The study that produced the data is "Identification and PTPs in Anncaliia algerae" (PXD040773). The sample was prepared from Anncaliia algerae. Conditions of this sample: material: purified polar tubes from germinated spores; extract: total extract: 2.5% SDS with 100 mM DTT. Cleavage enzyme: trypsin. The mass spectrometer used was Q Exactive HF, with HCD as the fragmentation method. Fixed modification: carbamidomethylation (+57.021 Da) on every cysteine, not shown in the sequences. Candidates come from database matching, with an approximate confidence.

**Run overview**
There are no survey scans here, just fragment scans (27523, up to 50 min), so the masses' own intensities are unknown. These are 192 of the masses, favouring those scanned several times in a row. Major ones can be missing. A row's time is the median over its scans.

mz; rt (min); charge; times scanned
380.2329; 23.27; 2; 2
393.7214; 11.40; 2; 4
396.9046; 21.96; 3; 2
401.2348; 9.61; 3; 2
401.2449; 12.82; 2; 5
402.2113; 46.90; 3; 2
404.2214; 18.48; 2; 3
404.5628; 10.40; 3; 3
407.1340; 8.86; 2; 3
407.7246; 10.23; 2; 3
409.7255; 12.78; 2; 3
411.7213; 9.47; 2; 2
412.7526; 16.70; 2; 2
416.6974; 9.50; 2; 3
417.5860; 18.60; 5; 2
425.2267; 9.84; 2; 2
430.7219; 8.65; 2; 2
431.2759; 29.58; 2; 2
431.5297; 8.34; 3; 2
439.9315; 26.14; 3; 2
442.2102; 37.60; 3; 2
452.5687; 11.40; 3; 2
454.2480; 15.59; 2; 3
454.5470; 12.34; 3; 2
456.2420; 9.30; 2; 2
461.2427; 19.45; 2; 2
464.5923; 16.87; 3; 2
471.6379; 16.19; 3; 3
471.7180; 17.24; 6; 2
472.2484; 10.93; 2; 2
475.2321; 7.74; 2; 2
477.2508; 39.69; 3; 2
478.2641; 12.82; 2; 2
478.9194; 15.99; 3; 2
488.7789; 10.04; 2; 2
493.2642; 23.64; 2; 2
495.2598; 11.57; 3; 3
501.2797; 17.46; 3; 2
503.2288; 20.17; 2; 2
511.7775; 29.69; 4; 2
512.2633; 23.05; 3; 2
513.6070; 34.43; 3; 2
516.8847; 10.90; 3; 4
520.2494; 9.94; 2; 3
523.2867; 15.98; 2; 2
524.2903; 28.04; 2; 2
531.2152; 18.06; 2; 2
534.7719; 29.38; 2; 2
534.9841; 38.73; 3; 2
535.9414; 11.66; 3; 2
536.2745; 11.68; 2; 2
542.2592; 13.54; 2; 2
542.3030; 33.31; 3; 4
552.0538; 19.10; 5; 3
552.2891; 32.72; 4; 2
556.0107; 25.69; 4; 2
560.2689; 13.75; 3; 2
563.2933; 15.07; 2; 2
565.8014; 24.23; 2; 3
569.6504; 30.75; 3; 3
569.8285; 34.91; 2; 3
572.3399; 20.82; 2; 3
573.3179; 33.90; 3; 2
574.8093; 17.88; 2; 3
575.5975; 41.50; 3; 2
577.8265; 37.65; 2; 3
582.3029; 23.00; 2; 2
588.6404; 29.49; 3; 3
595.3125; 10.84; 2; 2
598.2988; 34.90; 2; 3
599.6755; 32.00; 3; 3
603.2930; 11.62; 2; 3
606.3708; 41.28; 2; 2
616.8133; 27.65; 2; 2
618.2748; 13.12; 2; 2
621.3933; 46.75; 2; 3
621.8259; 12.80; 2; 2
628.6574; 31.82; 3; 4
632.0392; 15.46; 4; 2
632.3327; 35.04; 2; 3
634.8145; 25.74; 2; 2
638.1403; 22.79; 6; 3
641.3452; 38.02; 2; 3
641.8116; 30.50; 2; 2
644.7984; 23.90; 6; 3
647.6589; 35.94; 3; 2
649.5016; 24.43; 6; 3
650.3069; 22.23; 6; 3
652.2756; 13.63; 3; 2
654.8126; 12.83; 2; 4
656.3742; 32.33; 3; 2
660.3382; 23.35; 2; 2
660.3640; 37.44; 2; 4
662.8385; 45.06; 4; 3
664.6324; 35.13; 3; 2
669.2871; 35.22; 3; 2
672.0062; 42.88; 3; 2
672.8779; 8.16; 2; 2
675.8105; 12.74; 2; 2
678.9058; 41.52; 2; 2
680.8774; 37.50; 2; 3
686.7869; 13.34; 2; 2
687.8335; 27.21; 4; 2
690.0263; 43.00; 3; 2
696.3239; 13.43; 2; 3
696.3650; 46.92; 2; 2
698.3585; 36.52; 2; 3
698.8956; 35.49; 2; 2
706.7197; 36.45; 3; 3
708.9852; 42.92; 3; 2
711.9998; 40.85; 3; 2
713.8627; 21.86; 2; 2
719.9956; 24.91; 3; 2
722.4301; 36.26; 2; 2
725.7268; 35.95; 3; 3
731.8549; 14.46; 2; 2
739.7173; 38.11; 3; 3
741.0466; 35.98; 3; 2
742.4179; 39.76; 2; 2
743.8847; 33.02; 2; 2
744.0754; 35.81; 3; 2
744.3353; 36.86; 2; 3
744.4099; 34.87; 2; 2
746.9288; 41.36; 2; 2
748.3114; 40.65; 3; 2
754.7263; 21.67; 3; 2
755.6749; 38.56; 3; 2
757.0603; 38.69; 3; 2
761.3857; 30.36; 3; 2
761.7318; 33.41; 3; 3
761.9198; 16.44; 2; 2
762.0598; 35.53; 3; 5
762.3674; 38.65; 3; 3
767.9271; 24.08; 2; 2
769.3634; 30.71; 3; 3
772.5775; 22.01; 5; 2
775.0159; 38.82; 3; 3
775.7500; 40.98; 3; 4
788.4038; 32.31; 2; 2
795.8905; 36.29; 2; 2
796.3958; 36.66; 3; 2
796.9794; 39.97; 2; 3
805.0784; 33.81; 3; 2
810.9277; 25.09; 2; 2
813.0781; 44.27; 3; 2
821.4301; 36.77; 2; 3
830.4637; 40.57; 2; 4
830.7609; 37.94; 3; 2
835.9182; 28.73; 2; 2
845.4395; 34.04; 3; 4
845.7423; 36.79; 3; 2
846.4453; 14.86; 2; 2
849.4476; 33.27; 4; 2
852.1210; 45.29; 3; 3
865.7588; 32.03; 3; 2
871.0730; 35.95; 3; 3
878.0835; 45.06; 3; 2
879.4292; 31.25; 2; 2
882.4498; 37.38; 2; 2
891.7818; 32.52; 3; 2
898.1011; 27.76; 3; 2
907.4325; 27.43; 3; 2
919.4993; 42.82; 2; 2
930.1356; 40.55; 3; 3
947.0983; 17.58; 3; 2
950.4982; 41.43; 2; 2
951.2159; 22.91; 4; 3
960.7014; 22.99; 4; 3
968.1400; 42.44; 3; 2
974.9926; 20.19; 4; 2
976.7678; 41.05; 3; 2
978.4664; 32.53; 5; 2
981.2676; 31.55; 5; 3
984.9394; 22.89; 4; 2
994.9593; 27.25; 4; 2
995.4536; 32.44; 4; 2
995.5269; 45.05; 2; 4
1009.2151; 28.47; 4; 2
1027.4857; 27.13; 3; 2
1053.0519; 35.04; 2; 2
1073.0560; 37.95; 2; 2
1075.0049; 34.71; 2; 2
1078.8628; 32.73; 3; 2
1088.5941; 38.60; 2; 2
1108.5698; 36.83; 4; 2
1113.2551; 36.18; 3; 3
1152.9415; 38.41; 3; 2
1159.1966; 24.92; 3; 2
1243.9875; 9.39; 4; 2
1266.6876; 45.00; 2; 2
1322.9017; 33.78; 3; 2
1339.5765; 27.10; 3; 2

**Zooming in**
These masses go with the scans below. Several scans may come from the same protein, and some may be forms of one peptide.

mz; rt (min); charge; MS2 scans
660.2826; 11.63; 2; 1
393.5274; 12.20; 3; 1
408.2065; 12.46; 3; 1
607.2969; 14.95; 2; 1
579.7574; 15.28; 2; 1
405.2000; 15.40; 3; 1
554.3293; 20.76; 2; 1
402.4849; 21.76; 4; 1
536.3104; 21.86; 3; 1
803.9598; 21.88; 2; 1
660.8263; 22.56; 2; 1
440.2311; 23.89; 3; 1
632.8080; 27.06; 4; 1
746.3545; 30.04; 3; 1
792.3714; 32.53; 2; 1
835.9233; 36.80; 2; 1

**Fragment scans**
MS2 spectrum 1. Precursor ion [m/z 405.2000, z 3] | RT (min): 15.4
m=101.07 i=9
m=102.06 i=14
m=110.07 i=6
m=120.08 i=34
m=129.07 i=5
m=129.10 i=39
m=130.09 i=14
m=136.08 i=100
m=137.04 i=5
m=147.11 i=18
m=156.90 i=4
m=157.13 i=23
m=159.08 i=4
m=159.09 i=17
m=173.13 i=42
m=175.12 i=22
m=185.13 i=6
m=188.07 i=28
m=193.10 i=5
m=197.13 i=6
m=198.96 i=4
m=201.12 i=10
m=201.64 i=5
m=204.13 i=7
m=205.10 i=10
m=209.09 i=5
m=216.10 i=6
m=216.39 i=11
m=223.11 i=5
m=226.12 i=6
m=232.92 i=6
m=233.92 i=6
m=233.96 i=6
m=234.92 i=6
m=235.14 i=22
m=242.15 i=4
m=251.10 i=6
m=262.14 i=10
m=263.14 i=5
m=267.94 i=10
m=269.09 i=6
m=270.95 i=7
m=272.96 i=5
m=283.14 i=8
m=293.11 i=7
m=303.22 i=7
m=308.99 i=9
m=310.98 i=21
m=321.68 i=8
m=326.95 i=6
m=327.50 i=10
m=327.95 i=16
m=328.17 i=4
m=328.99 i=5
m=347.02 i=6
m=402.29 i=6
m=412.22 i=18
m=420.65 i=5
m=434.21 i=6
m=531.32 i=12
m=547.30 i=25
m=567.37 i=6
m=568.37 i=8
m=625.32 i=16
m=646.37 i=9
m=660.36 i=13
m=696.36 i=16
Assignments: 175.12 [y1 +R] | 303.22 [y2 +K] | 402.29 [y3 +V] | 201.64 [y3²⁺] | 531.32 [y4 +E] | 660.36 [y5 +E] | 412.22 [y6²⁺ +Y] | 321.68 [y5-H2O²⁺] | 216.10 [a2] | 102.06 [Imm-E] | 120.08 [Imm-F] | 136.08 [Imm-Y]
Candidate peptides:
- NEFYEEVKR (prob. 99%)
From: Diphosphomevalonate decarboxylase (H312_00565, A0A059F4T3)

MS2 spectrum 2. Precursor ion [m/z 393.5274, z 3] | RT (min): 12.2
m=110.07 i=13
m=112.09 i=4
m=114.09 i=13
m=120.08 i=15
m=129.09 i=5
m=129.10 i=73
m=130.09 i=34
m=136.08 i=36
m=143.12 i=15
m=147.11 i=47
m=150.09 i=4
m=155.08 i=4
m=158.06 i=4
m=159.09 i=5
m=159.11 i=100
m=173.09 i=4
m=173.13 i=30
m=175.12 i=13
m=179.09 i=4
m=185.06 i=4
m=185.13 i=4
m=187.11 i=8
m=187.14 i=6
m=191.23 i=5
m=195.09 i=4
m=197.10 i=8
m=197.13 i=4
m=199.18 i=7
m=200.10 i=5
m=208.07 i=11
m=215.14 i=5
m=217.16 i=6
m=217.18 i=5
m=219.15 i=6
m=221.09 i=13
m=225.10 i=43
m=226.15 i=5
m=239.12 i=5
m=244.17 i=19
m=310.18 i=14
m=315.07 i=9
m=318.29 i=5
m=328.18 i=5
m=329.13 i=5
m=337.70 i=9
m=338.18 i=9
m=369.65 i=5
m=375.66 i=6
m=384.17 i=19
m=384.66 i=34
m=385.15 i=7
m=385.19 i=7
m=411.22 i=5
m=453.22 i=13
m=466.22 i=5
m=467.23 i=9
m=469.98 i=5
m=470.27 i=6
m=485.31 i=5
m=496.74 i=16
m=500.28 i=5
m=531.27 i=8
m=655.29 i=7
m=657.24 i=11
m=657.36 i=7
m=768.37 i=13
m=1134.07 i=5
Assignments: 147.11 [y1 +K] | 310.18 [y2 +Y] | 411.22 [y3 +T] | 655.29 [y5 +ED] | 768.37 [y6 +L] | 453.22 [y7²⁺ +H] | 496.74 [y8²⁺ +S] | 187.11 [b2 +SV] | 129.10 [y1-H2O] | 130.09 [y1-NH3] | 159.11 [a2] | 338.18 [int. SHL] | 467.23 [int. SHLE] | 110.07 [Imm-H] | 136.08 [Imm-Y]
Candidate peptides:
- SVSHLEDTYK (prob. 99%)
From: Rab-GAP TBC domain-containing protein (H312_00421, A0A059F587)

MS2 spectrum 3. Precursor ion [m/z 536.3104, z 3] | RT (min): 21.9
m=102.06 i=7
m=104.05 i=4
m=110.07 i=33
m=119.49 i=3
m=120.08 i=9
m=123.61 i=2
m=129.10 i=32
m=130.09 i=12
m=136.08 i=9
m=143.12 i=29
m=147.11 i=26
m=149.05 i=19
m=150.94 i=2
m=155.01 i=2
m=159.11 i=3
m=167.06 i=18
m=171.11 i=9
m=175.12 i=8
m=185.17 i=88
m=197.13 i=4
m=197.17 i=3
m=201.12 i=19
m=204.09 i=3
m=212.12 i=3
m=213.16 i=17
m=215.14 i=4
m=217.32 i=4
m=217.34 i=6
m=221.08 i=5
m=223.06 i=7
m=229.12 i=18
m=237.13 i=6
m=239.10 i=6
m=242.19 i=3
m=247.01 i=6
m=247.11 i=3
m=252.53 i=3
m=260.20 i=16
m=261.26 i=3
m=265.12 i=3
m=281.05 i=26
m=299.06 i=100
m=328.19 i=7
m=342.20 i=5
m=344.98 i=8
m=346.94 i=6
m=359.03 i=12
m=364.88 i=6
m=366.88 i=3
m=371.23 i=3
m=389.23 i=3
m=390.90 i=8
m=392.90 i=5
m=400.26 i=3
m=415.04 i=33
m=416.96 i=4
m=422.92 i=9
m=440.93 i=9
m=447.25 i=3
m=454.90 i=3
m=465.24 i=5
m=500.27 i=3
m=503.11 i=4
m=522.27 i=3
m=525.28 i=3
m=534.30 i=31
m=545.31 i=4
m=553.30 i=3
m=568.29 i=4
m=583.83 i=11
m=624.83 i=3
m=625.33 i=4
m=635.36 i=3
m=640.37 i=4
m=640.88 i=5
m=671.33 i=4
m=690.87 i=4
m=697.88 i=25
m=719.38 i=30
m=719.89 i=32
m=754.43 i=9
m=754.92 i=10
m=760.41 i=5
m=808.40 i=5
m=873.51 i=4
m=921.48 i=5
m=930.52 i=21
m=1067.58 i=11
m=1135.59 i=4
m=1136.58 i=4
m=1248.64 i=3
Assignments: 147.11 [y1 +K] | 260.20 [y2 +I] | 389.23 [y3 +E] | 760.41 [y6 +NKE] | 873.51 [y7 +I] | 930.52 [y8 +G] | 1067.58 [y9 +H] | 534.30 [y9²⁺] | 583.83 [y10²⁺ +V] | 640.37 [y11²⁺ +I] | 697.88 [y12²⁺ +D] | 754.43 [y13²⁺ +I] | 213.16 [b2 +VI] | 328.19 [b3 +D] | 129.10 [y1-H2O] | 130.09 [y1-NH3] | 242.19 [y2-H2O] | 371.23 [y3-H2O] | 500.27 [y4-H2O] | 525.28 [y9-H2O²⁺] | 185.17 [a2] | 342.20 [int. IDI] | 465.24 [int. DIVH] | 102.06 [Imm-E] | 110.07 [Imm-H]
Candidate peptides:
- VIDIVHGINKEEIK (prob. 99%)
From: Diphosphomevalonate decarboxylase (H312_00565, A0A059F4T3)

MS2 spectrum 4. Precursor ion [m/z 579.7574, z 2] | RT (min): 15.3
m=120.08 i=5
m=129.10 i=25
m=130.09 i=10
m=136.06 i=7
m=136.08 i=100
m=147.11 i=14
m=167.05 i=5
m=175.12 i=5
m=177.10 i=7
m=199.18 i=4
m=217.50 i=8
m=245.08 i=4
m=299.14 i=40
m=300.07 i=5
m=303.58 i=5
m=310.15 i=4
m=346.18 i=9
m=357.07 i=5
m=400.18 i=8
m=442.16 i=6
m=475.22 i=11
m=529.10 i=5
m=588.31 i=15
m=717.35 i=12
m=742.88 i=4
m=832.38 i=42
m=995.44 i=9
Assignments: 175.12 [y1 +R] | 346.18 [y3 +NG] | 475.22 [y4 +E] | 588.31 [y5 +I] | 717.35 [y6 +E] | 832.38 [y7 +D] | 995.44 [y8 +Y] | 442.16 [b3 +YYD] | 299.14 [a2] | 245.08 [int. DE] | 136.08 [Imm-Y]
Candidate peptides:
- YYDEIENGR (prob. 99%)
From: Rab-GAP TBC domain-containing protein (H312_00421, A0A059F587)

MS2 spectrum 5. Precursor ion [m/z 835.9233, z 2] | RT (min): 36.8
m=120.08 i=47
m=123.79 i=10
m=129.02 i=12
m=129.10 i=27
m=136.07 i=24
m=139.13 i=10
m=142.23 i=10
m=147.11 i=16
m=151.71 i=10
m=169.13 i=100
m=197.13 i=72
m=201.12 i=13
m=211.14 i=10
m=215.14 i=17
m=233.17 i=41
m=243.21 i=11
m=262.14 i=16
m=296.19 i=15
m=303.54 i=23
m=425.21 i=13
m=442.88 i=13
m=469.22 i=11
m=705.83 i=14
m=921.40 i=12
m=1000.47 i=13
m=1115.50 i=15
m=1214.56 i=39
Assignments: 147.11 [y1 +K] | 262.14 [y2 +D] | 425.21 [y3 +Y] | 1000.47 [y8] | 1115.50 [y9 +D] | 1214.56 [y10 +V] | 705.83 [y12²⁺ +PV] | 129.10 [y1-H2O] | 233.17 [a2] | 296.19 [int. PVV] | 120.08 [Imm-F] | 136.07 [Imm-Y]
Candidate peptides:
- FIPVVDNNFSLYDK (prob. 99%)
From: Rab-GAP TBC domain-containing protein (H312_00421, A0A059F587)

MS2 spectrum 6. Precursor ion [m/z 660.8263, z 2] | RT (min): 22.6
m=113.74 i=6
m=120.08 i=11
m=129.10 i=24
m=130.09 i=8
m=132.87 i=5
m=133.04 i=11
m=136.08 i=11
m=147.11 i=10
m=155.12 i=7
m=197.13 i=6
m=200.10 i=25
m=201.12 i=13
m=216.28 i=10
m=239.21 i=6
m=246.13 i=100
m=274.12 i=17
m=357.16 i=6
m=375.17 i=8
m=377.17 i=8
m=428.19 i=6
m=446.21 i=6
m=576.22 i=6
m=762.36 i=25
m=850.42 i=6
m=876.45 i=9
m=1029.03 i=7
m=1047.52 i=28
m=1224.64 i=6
Assignments: 147.11 [y1 +K] | 377.17 [y3 +DD] | 762.36 [y7] | 1047.52 [y10 +TAI] | 274.12 [b2 +CI] | 375.17 [b3 +T] | 446.21 [b4 +A] | 129.10 [y1-H2O] | 130.09 [y1-NH3] | 357.16 [b3-H2O] | 428.19 [b4-H2O] | 133.04 [a1] | 246.13 [a2] | 201.12 [int. IS]
Candidate peptides:
- CITAISNAIDDK (prob. 99%)
From: Rab-GAP TBC domain-containing protein (H312_00421, A0A059F587)

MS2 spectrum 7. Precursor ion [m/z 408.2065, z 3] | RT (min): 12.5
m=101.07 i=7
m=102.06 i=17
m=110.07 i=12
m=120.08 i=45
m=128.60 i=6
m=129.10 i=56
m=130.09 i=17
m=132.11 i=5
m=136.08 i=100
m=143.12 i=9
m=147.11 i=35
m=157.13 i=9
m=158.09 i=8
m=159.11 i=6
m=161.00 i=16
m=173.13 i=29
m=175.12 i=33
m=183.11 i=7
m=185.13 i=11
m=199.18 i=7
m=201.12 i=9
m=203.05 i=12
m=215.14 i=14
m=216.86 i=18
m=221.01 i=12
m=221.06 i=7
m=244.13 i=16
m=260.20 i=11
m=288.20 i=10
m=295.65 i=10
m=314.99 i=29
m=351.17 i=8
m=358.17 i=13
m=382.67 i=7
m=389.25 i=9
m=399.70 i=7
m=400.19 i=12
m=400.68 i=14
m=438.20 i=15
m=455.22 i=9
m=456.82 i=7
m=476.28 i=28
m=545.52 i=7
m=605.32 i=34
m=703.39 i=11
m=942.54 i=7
Assignments: 175.12 [y1 +R] | 288.20 [y2 +I] | 389.25 [y3 +T] | 476.28 [y4 +S] | 605.32 [y5 +E] | 244.13 [b2 +DK] | 358.17 [b3 +N] | 455.22 [b4 +P] | 158.09 [y1-NH3] | 438.20 [b4-NH3] | 102.06 [Imm-E] | 136.08 [Imm-Y]
Candidate peptides:
- DKNPYESTIR (prob. 99%)
From: Rab-GAP TBC domain-containing protein (H312_00421, A0A059F587)

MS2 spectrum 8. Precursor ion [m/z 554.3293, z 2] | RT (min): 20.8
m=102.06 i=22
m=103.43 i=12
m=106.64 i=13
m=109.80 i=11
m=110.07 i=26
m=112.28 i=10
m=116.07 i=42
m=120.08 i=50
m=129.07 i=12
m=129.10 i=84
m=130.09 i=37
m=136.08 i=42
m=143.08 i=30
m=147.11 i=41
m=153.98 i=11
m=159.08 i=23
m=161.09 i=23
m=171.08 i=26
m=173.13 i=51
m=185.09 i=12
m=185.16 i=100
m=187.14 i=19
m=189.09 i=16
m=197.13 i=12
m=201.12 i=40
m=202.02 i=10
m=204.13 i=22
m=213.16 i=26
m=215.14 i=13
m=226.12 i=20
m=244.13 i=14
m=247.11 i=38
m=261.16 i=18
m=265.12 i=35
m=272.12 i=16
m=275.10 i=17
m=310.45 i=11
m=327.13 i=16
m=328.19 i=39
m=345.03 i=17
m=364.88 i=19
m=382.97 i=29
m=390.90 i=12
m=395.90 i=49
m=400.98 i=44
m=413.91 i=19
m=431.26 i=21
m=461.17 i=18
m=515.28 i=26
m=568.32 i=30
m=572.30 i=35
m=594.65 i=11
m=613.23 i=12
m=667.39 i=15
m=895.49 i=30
Against scan 3, the neutral mass is about 499.27 Da lighter. Recurring here: scan 3's b2, b3 and y1. Shifted by that mass: scan 3's y6 to 261.16 (y2 here), y8 to 431.26 (y4 here), y9 to 568.32 (y5 here).
Assignments: 147.11 [y1 +K] | 261.16 [y2 +N] | 431.26 [y4 +GI] | 568.32 [y5 +H] | 667.39 [y6 +V] | 895.49 [y8 +DI] | 213.16 [b2 +VI] | 328.19 [b3 +D] | 129.10 [y1-H2O] | 130.09 [y1-NH3] | 244.13 [y2-NH3] | 185.16 [a2] | 110.07 [Imm-H]
Candidate peptides:
- VIDIVHGINK (prob. 99%)
From: Diphosphomevalonate decarboxylase (H312_00565, A0A059F4T3)

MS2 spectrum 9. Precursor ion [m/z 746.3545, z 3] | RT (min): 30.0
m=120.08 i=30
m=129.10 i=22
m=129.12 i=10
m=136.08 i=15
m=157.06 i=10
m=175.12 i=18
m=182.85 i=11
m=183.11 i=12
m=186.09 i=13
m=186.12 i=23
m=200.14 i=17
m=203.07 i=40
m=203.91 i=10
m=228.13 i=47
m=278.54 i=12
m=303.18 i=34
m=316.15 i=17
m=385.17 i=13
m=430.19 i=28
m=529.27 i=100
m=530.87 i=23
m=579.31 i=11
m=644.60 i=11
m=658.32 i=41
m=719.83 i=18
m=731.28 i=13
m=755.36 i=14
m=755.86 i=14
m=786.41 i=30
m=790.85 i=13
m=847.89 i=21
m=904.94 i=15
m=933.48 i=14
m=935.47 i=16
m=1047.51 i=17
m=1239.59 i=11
Assignments: 175.12 [y1 +R] | 303.18 [y2 +Q] | 529.27 [y4 +PE] | 658.32 [y5 +E] | 786.41 [y6 +K] | 933.48 [y7 +F] | 1047.51 [y8 +N] | 719.83 [y11²⁺ +DFE] | 755.36 [y12²⁺ +A] | 847.89 [y14²⁺ +NA] | 203.07 [b2 +SD] | 316.15 [b3 +L] | 430.19 [b4 +N] | 186.09 [int. NA] | 200.14 [int. LN-CO] | 228.13 [int. LN] | 120.08 [Imm-F] | 755.86 [y12²⁺ isotope]
Candidate peptides:
- SDLNINAADFENFKEPEQR (prob. 99%)
From: 60S ribosomal protein L27 (H312_03251, A0A059EWR5)

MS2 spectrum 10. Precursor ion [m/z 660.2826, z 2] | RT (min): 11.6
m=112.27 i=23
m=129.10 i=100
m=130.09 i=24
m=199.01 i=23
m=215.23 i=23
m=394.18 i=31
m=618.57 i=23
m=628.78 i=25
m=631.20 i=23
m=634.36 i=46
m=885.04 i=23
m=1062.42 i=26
Assignments: 394.18 [y3 +SCK] | 1062.42 [y8] | 129.10 [y1-H2O] | 130.09 [y1-NH3]
Candidate peptides:
- KENDEYFSCK (prob. 60%)
From: Diphosphomevalonate decarboxylase (H312_00565, A0A059F4T3), if the peptide is right

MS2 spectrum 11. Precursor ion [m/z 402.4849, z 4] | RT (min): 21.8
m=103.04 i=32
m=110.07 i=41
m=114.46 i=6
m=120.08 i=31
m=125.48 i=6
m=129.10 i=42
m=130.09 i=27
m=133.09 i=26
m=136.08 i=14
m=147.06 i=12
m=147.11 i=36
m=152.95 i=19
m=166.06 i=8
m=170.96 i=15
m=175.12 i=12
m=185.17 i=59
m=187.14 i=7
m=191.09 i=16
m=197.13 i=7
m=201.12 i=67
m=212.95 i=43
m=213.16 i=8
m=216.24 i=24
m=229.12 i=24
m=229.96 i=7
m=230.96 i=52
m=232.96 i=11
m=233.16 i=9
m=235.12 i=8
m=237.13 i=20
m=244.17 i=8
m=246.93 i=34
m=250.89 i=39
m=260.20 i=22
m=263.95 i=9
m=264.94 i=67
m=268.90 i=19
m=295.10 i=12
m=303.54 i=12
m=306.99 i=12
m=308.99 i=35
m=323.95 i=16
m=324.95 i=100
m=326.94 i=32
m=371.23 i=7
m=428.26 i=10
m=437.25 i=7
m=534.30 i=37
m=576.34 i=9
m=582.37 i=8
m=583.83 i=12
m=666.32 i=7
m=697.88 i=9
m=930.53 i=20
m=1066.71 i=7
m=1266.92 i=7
Same neutral mass as scan 3, at another charge and at about the same time. Recurring here: that scan's b2, y1, y2, y8, y9²⁺, y10²⁺ and y12²⁺.
Assignments: 147.11 [y1 +K] | 260.20 [y2 +I] | 437.25 [y7²⁺] | 930.53 [y8 +G] | 534.30 [y9²⁺ +H] | 583.83 [y10²⁺ +V] | 697.88 [y12²⁺ +DI] | 213.16 [b2 +VI] | 129.10 [y1-H2O] | 130.09 [y1-NH3] | 371.23 [y3-H2O] | 185.17 [a2] | 110.07 [Imm-H]
Candidate peptides:
- VIDIVHGINKEEIK (prob. 99%)
From: Diphosphomevalonate decarboxylase (H312_00565, A0A059F4T3)

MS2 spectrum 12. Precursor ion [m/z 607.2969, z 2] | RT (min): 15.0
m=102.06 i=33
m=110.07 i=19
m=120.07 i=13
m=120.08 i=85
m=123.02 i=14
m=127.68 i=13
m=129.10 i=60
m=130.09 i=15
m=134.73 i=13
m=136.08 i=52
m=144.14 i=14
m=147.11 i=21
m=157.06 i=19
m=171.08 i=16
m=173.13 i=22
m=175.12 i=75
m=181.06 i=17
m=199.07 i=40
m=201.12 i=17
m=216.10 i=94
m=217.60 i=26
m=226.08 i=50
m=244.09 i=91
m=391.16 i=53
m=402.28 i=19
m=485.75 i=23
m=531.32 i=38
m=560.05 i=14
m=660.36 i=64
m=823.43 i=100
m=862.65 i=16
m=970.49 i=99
Same neutral mass as scan 1, in a different charge state and at about the same time. Recurring here: that scan's y1, y3, y4 and y5.
Assignments: 175.12 [y1 +R] | 402.28 [y3 +VK] | 531.32 [y4 +E] | 660.36 [y5 +E] | 823.43 [y6 +Y] | 970.49 [y7 +F] | 485.75 [y7²⁺] | 244.09 [b2 +NE] | 391.16 [b3 +F] | 226.08 [b2-H2O] | 216.10 [a2] | 102.06 [Imm-E] | 120.08 [Imm-F] | 136.08 [Imm-Y]
Candidate peptides:
- NEFYEEVKR (prob. 99%)
From: Diphosphomevalonate decarboxylase (H312_00565, A0A059F4T3)

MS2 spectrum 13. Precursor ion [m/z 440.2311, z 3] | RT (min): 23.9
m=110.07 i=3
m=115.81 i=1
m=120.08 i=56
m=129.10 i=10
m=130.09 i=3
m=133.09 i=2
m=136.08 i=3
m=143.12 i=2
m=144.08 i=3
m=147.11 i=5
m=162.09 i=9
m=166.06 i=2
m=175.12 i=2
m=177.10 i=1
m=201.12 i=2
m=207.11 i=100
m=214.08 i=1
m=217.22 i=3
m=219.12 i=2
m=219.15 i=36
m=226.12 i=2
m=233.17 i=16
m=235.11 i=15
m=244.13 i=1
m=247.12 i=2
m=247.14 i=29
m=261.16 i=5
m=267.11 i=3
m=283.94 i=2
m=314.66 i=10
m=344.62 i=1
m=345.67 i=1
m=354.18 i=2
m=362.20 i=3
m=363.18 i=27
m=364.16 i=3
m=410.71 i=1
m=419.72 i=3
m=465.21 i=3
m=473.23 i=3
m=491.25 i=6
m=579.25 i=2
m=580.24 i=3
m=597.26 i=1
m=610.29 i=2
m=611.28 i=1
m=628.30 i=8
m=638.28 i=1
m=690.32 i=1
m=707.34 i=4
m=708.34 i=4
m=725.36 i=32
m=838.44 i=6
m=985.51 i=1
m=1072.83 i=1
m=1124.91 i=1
Assignments: 147.11 [y1 +K] | 261.16 [y2 +N] | 362.20 [y3 +T] | 491.25 [y4 +E] | 628.30 [y5 +H] | 314.66 [y5²⁺] | 725.36 [y6 +P] | 363.18 [y6²⁺] | 838.44 [y7 +L] | 419.72 [y7²⁺] | 985.51 [y8 +F] | 235.11 [b2 +SF] | 129.10 [y1-H2O] | 130.09 [y1-NH3] | 244.13 [y2-NH3] | 473.23 [y4-H2O] | 610.29 [y5-H2O] | 611.28 [y5-NH3] | 707.34 [y6-H2O] | 708.34 [y6-NH3] | 354.18 [y6-H2O²⁺] | 207.11 [a2] | 219.15 [int. FV-CO] | 247.14 [int. FV] | 267.11 [int. HE] | 364.16 [int. PHE] | 465.21 [int. PHET] | 579.25 [int. PHETN] | 110.07 [Imm-H] | 120.08 [Imm-F]
Candidate peptides:
- SFVFLPHETNK (prob. 99%)
From: Rab-GAP TBC domain-containing protein (H312_00421, A0A059F587)

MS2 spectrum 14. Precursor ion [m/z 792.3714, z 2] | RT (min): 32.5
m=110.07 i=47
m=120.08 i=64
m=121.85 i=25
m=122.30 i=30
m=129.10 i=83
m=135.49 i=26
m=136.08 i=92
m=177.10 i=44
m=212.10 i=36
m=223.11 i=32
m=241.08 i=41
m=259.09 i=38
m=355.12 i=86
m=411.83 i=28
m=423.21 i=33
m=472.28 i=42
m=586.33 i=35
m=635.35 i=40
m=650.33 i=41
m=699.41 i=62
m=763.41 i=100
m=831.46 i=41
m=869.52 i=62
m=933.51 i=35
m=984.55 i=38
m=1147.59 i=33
Assignments: 423.21 [y3 +TM[+15.9949]R] | 650.33 [y5 +NL] | 763.41 [y6 +L] | 933.51 [y8 +GI] | 259.09 [b2 +EE] | 699.41 [y6-CH4SO] | 869.52 [y8-CH4SO] | 984.55 [y9-CH4SO] | 241.08 [b2-H2O] | 355.12 [b3-H2O] | 136.08 [Imm-Y]
Candidate peptides:
- EENYDGILNLTM[+15.9949]R (prob. 90%)
From: Diphosphomevalonate decarboxylase (H312_00565, A0A059F4T3)

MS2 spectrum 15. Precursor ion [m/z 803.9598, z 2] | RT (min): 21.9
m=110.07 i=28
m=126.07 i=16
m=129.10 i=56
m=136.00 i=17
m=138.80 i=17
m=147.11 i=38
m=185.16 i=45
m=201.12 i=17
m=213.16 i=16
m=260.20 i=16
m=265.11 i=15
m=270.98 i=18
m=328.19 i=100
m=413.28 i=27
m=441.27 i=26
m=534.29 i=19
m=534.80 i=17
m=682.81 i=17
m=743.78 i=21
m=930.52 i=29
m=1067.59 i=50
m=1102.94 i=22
The same neutral mass as scan 3, at another charge and at about the same time. Recurring here: that scan's b2, b3, y1, y2, y8, y9 and y9²⁺.
Assignments: 147.11 [y1 +K] | 260.20 [y2 +I] | 930.52 [y8] | 1067.59 [y9 +H] | 534.29 [y9²⁺] | 213.16 [b2 +VI] | 328.19 [b3 +D] | 441.27 [b4 +I] | 129.10 [y1-H2O] | 185.16 [a2] | 413.28 [a4] | 110.07 [Imm-H]
Candidate peptides:
- VIDIVHGINKEEIK (prob. 99%)
From: Diphosphomevalonate decarboxylase (H312_00565, A0A059F4T3)

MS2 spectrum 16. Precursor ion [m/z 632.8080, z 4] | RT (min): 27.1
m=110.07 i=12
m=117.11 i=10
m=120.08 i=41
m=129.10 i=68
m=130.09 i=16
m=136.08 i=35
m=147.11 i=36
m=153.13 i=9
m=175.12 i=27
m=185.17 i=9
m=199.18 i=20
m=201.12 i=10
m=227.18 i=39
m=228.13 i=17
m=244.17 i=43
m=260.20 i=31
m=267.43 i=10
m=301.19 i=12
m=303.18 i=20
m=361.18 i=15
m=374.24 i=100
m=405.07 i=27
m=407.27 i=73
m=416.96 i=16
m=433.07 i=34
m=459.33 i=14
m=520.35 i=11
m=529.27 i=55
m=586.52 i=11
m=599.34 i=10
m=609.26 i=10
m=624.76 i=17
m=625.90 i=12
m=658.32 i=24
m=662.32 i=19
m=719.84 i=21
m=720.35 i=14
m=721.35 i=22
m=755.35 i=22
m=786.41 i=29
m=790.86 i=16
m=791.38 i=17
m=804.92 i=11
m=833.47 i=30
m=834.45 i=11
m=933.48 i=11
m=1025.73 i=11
Compared with scan 9, this peptide measures about 291.16 Da heavier. The peaks in common include that scan's y1, y2, y4, y5, y6, y7, y11²⁺ and y12²⁺. Shifted by that mass: scan 9's b4 to 721.35 (b6 here).
Assignments: 175.12 [y1 +R] | 303.18 [y2 +Q] | 529.27 [y4 +PE] | 658.32 [y5 +E] | 786.41 [y6 +K] | 933.48 [y7 +F] | 662.32 [y10²⁺ +FEN] | 719.84 [y11²⁺ +D] | 755.35 [y12²⁺ +A] | 790.86 [y13²⁺ +A] | 721.35 [b6] | 361.18 [b6²⁺] | 834.45 [b7 +I] | 120.08 [Imm-F] | 136.08 [Imm-Y]
Candidate peptides:
- YKSDLNINAADFENFKEPEQR (prob. 99%)
From: 60S ribosomal protein L27 (H312_03251, A0A059EWR5)

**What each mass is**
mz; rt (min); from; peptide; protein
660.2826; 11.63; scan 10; KENDEYFSCK (uncertain); Diphosphomevalonate decarboxylase (A0A059F4T3), if the peptide is right
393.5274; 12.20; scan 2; SVSHLEDTYK; Rab-GAP TBC domain-containing protein (A0A059F587)
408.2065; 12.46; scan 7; DKNPYESTIR; Rab-GAP TBC domain-containing protein (A0A059F587)
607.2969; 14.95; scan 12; NEFYEEVKR; Diphosphomevalonate decarboxylase (A0A059F4T3)
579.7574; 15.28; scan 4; YYDEIENGR; Rab-GAP TBC domain-containing protein (A0A059F587)
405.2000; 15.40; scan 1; NEFYEEVKR; Diphosphomevalonate decarboxylase (A0A059F4T3)
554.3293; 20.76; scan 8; VIDIVHGINK; Diphosphomevalonate decarboxylase (A0A059F4T3)
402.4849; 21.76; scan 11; VIDIVHGINKEEIK; Diphosphomevalonate decarboxylase (A0A059F4T3)
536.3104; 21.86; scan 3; VIDIVHGINKEEIK; Diphosphomevalonate decarboxylase (A0A059F4T3)
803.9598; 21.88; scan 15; VIDIVHGINKEEIK; Diphosphomevalonate decarboxylase (A0A059F4T3)
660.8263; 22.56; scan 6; CITAISNAIDDK; Rab-GAP TBC domain-containing protein (A0A059F587)
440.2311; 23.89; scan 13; SFVFLPHETNK; Rab-GAP TBC domain-containing protein (A0A059F587)
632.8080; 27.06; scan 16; YKSDLNINAADFENFKEPEQR; 60S ribosomal protein L27 (A0A059EWR5)
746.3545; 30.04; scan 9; SDLNINAADFENFKEPEQR; 60S ribosomal protein L27 (A0A059EWR5)
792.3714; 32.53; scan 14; EENYDGILNLTM[+15.9949]R; Diphosphomevalonate decarboxylase (A0A059F4T3)
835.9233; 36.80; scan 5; FIPVVDNNFSLYDK; Rab-GAP TBC domain-containing protein (A0A059F587)

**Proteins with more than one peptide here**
- Scans 1, 3, 8, 11, 12, 14 and 15: 4 peptides of Diphosphomevalonate decarboxylase (H312_00565, A0A059F4T3). These scans cover residues 219-231, 257-270 and 287-295 of its 307 residues. Scan 10 may belong here too.
- Scans 2, 4, 5, 6, 7 and 13: 6 peptides of Rab-GAP TBC domain-containing protein (H312_00421, A0A059F587). These scans cover residues 42-51, 57-67, 159-184, 219-228 and 248-256 of its 317 residues.
- Scans 9 and 16: 2 peptides of 60S ribosomal protein L27 (H312_03251, A0A059EWR5). These scans cover residues 77-97 of its 126 residues.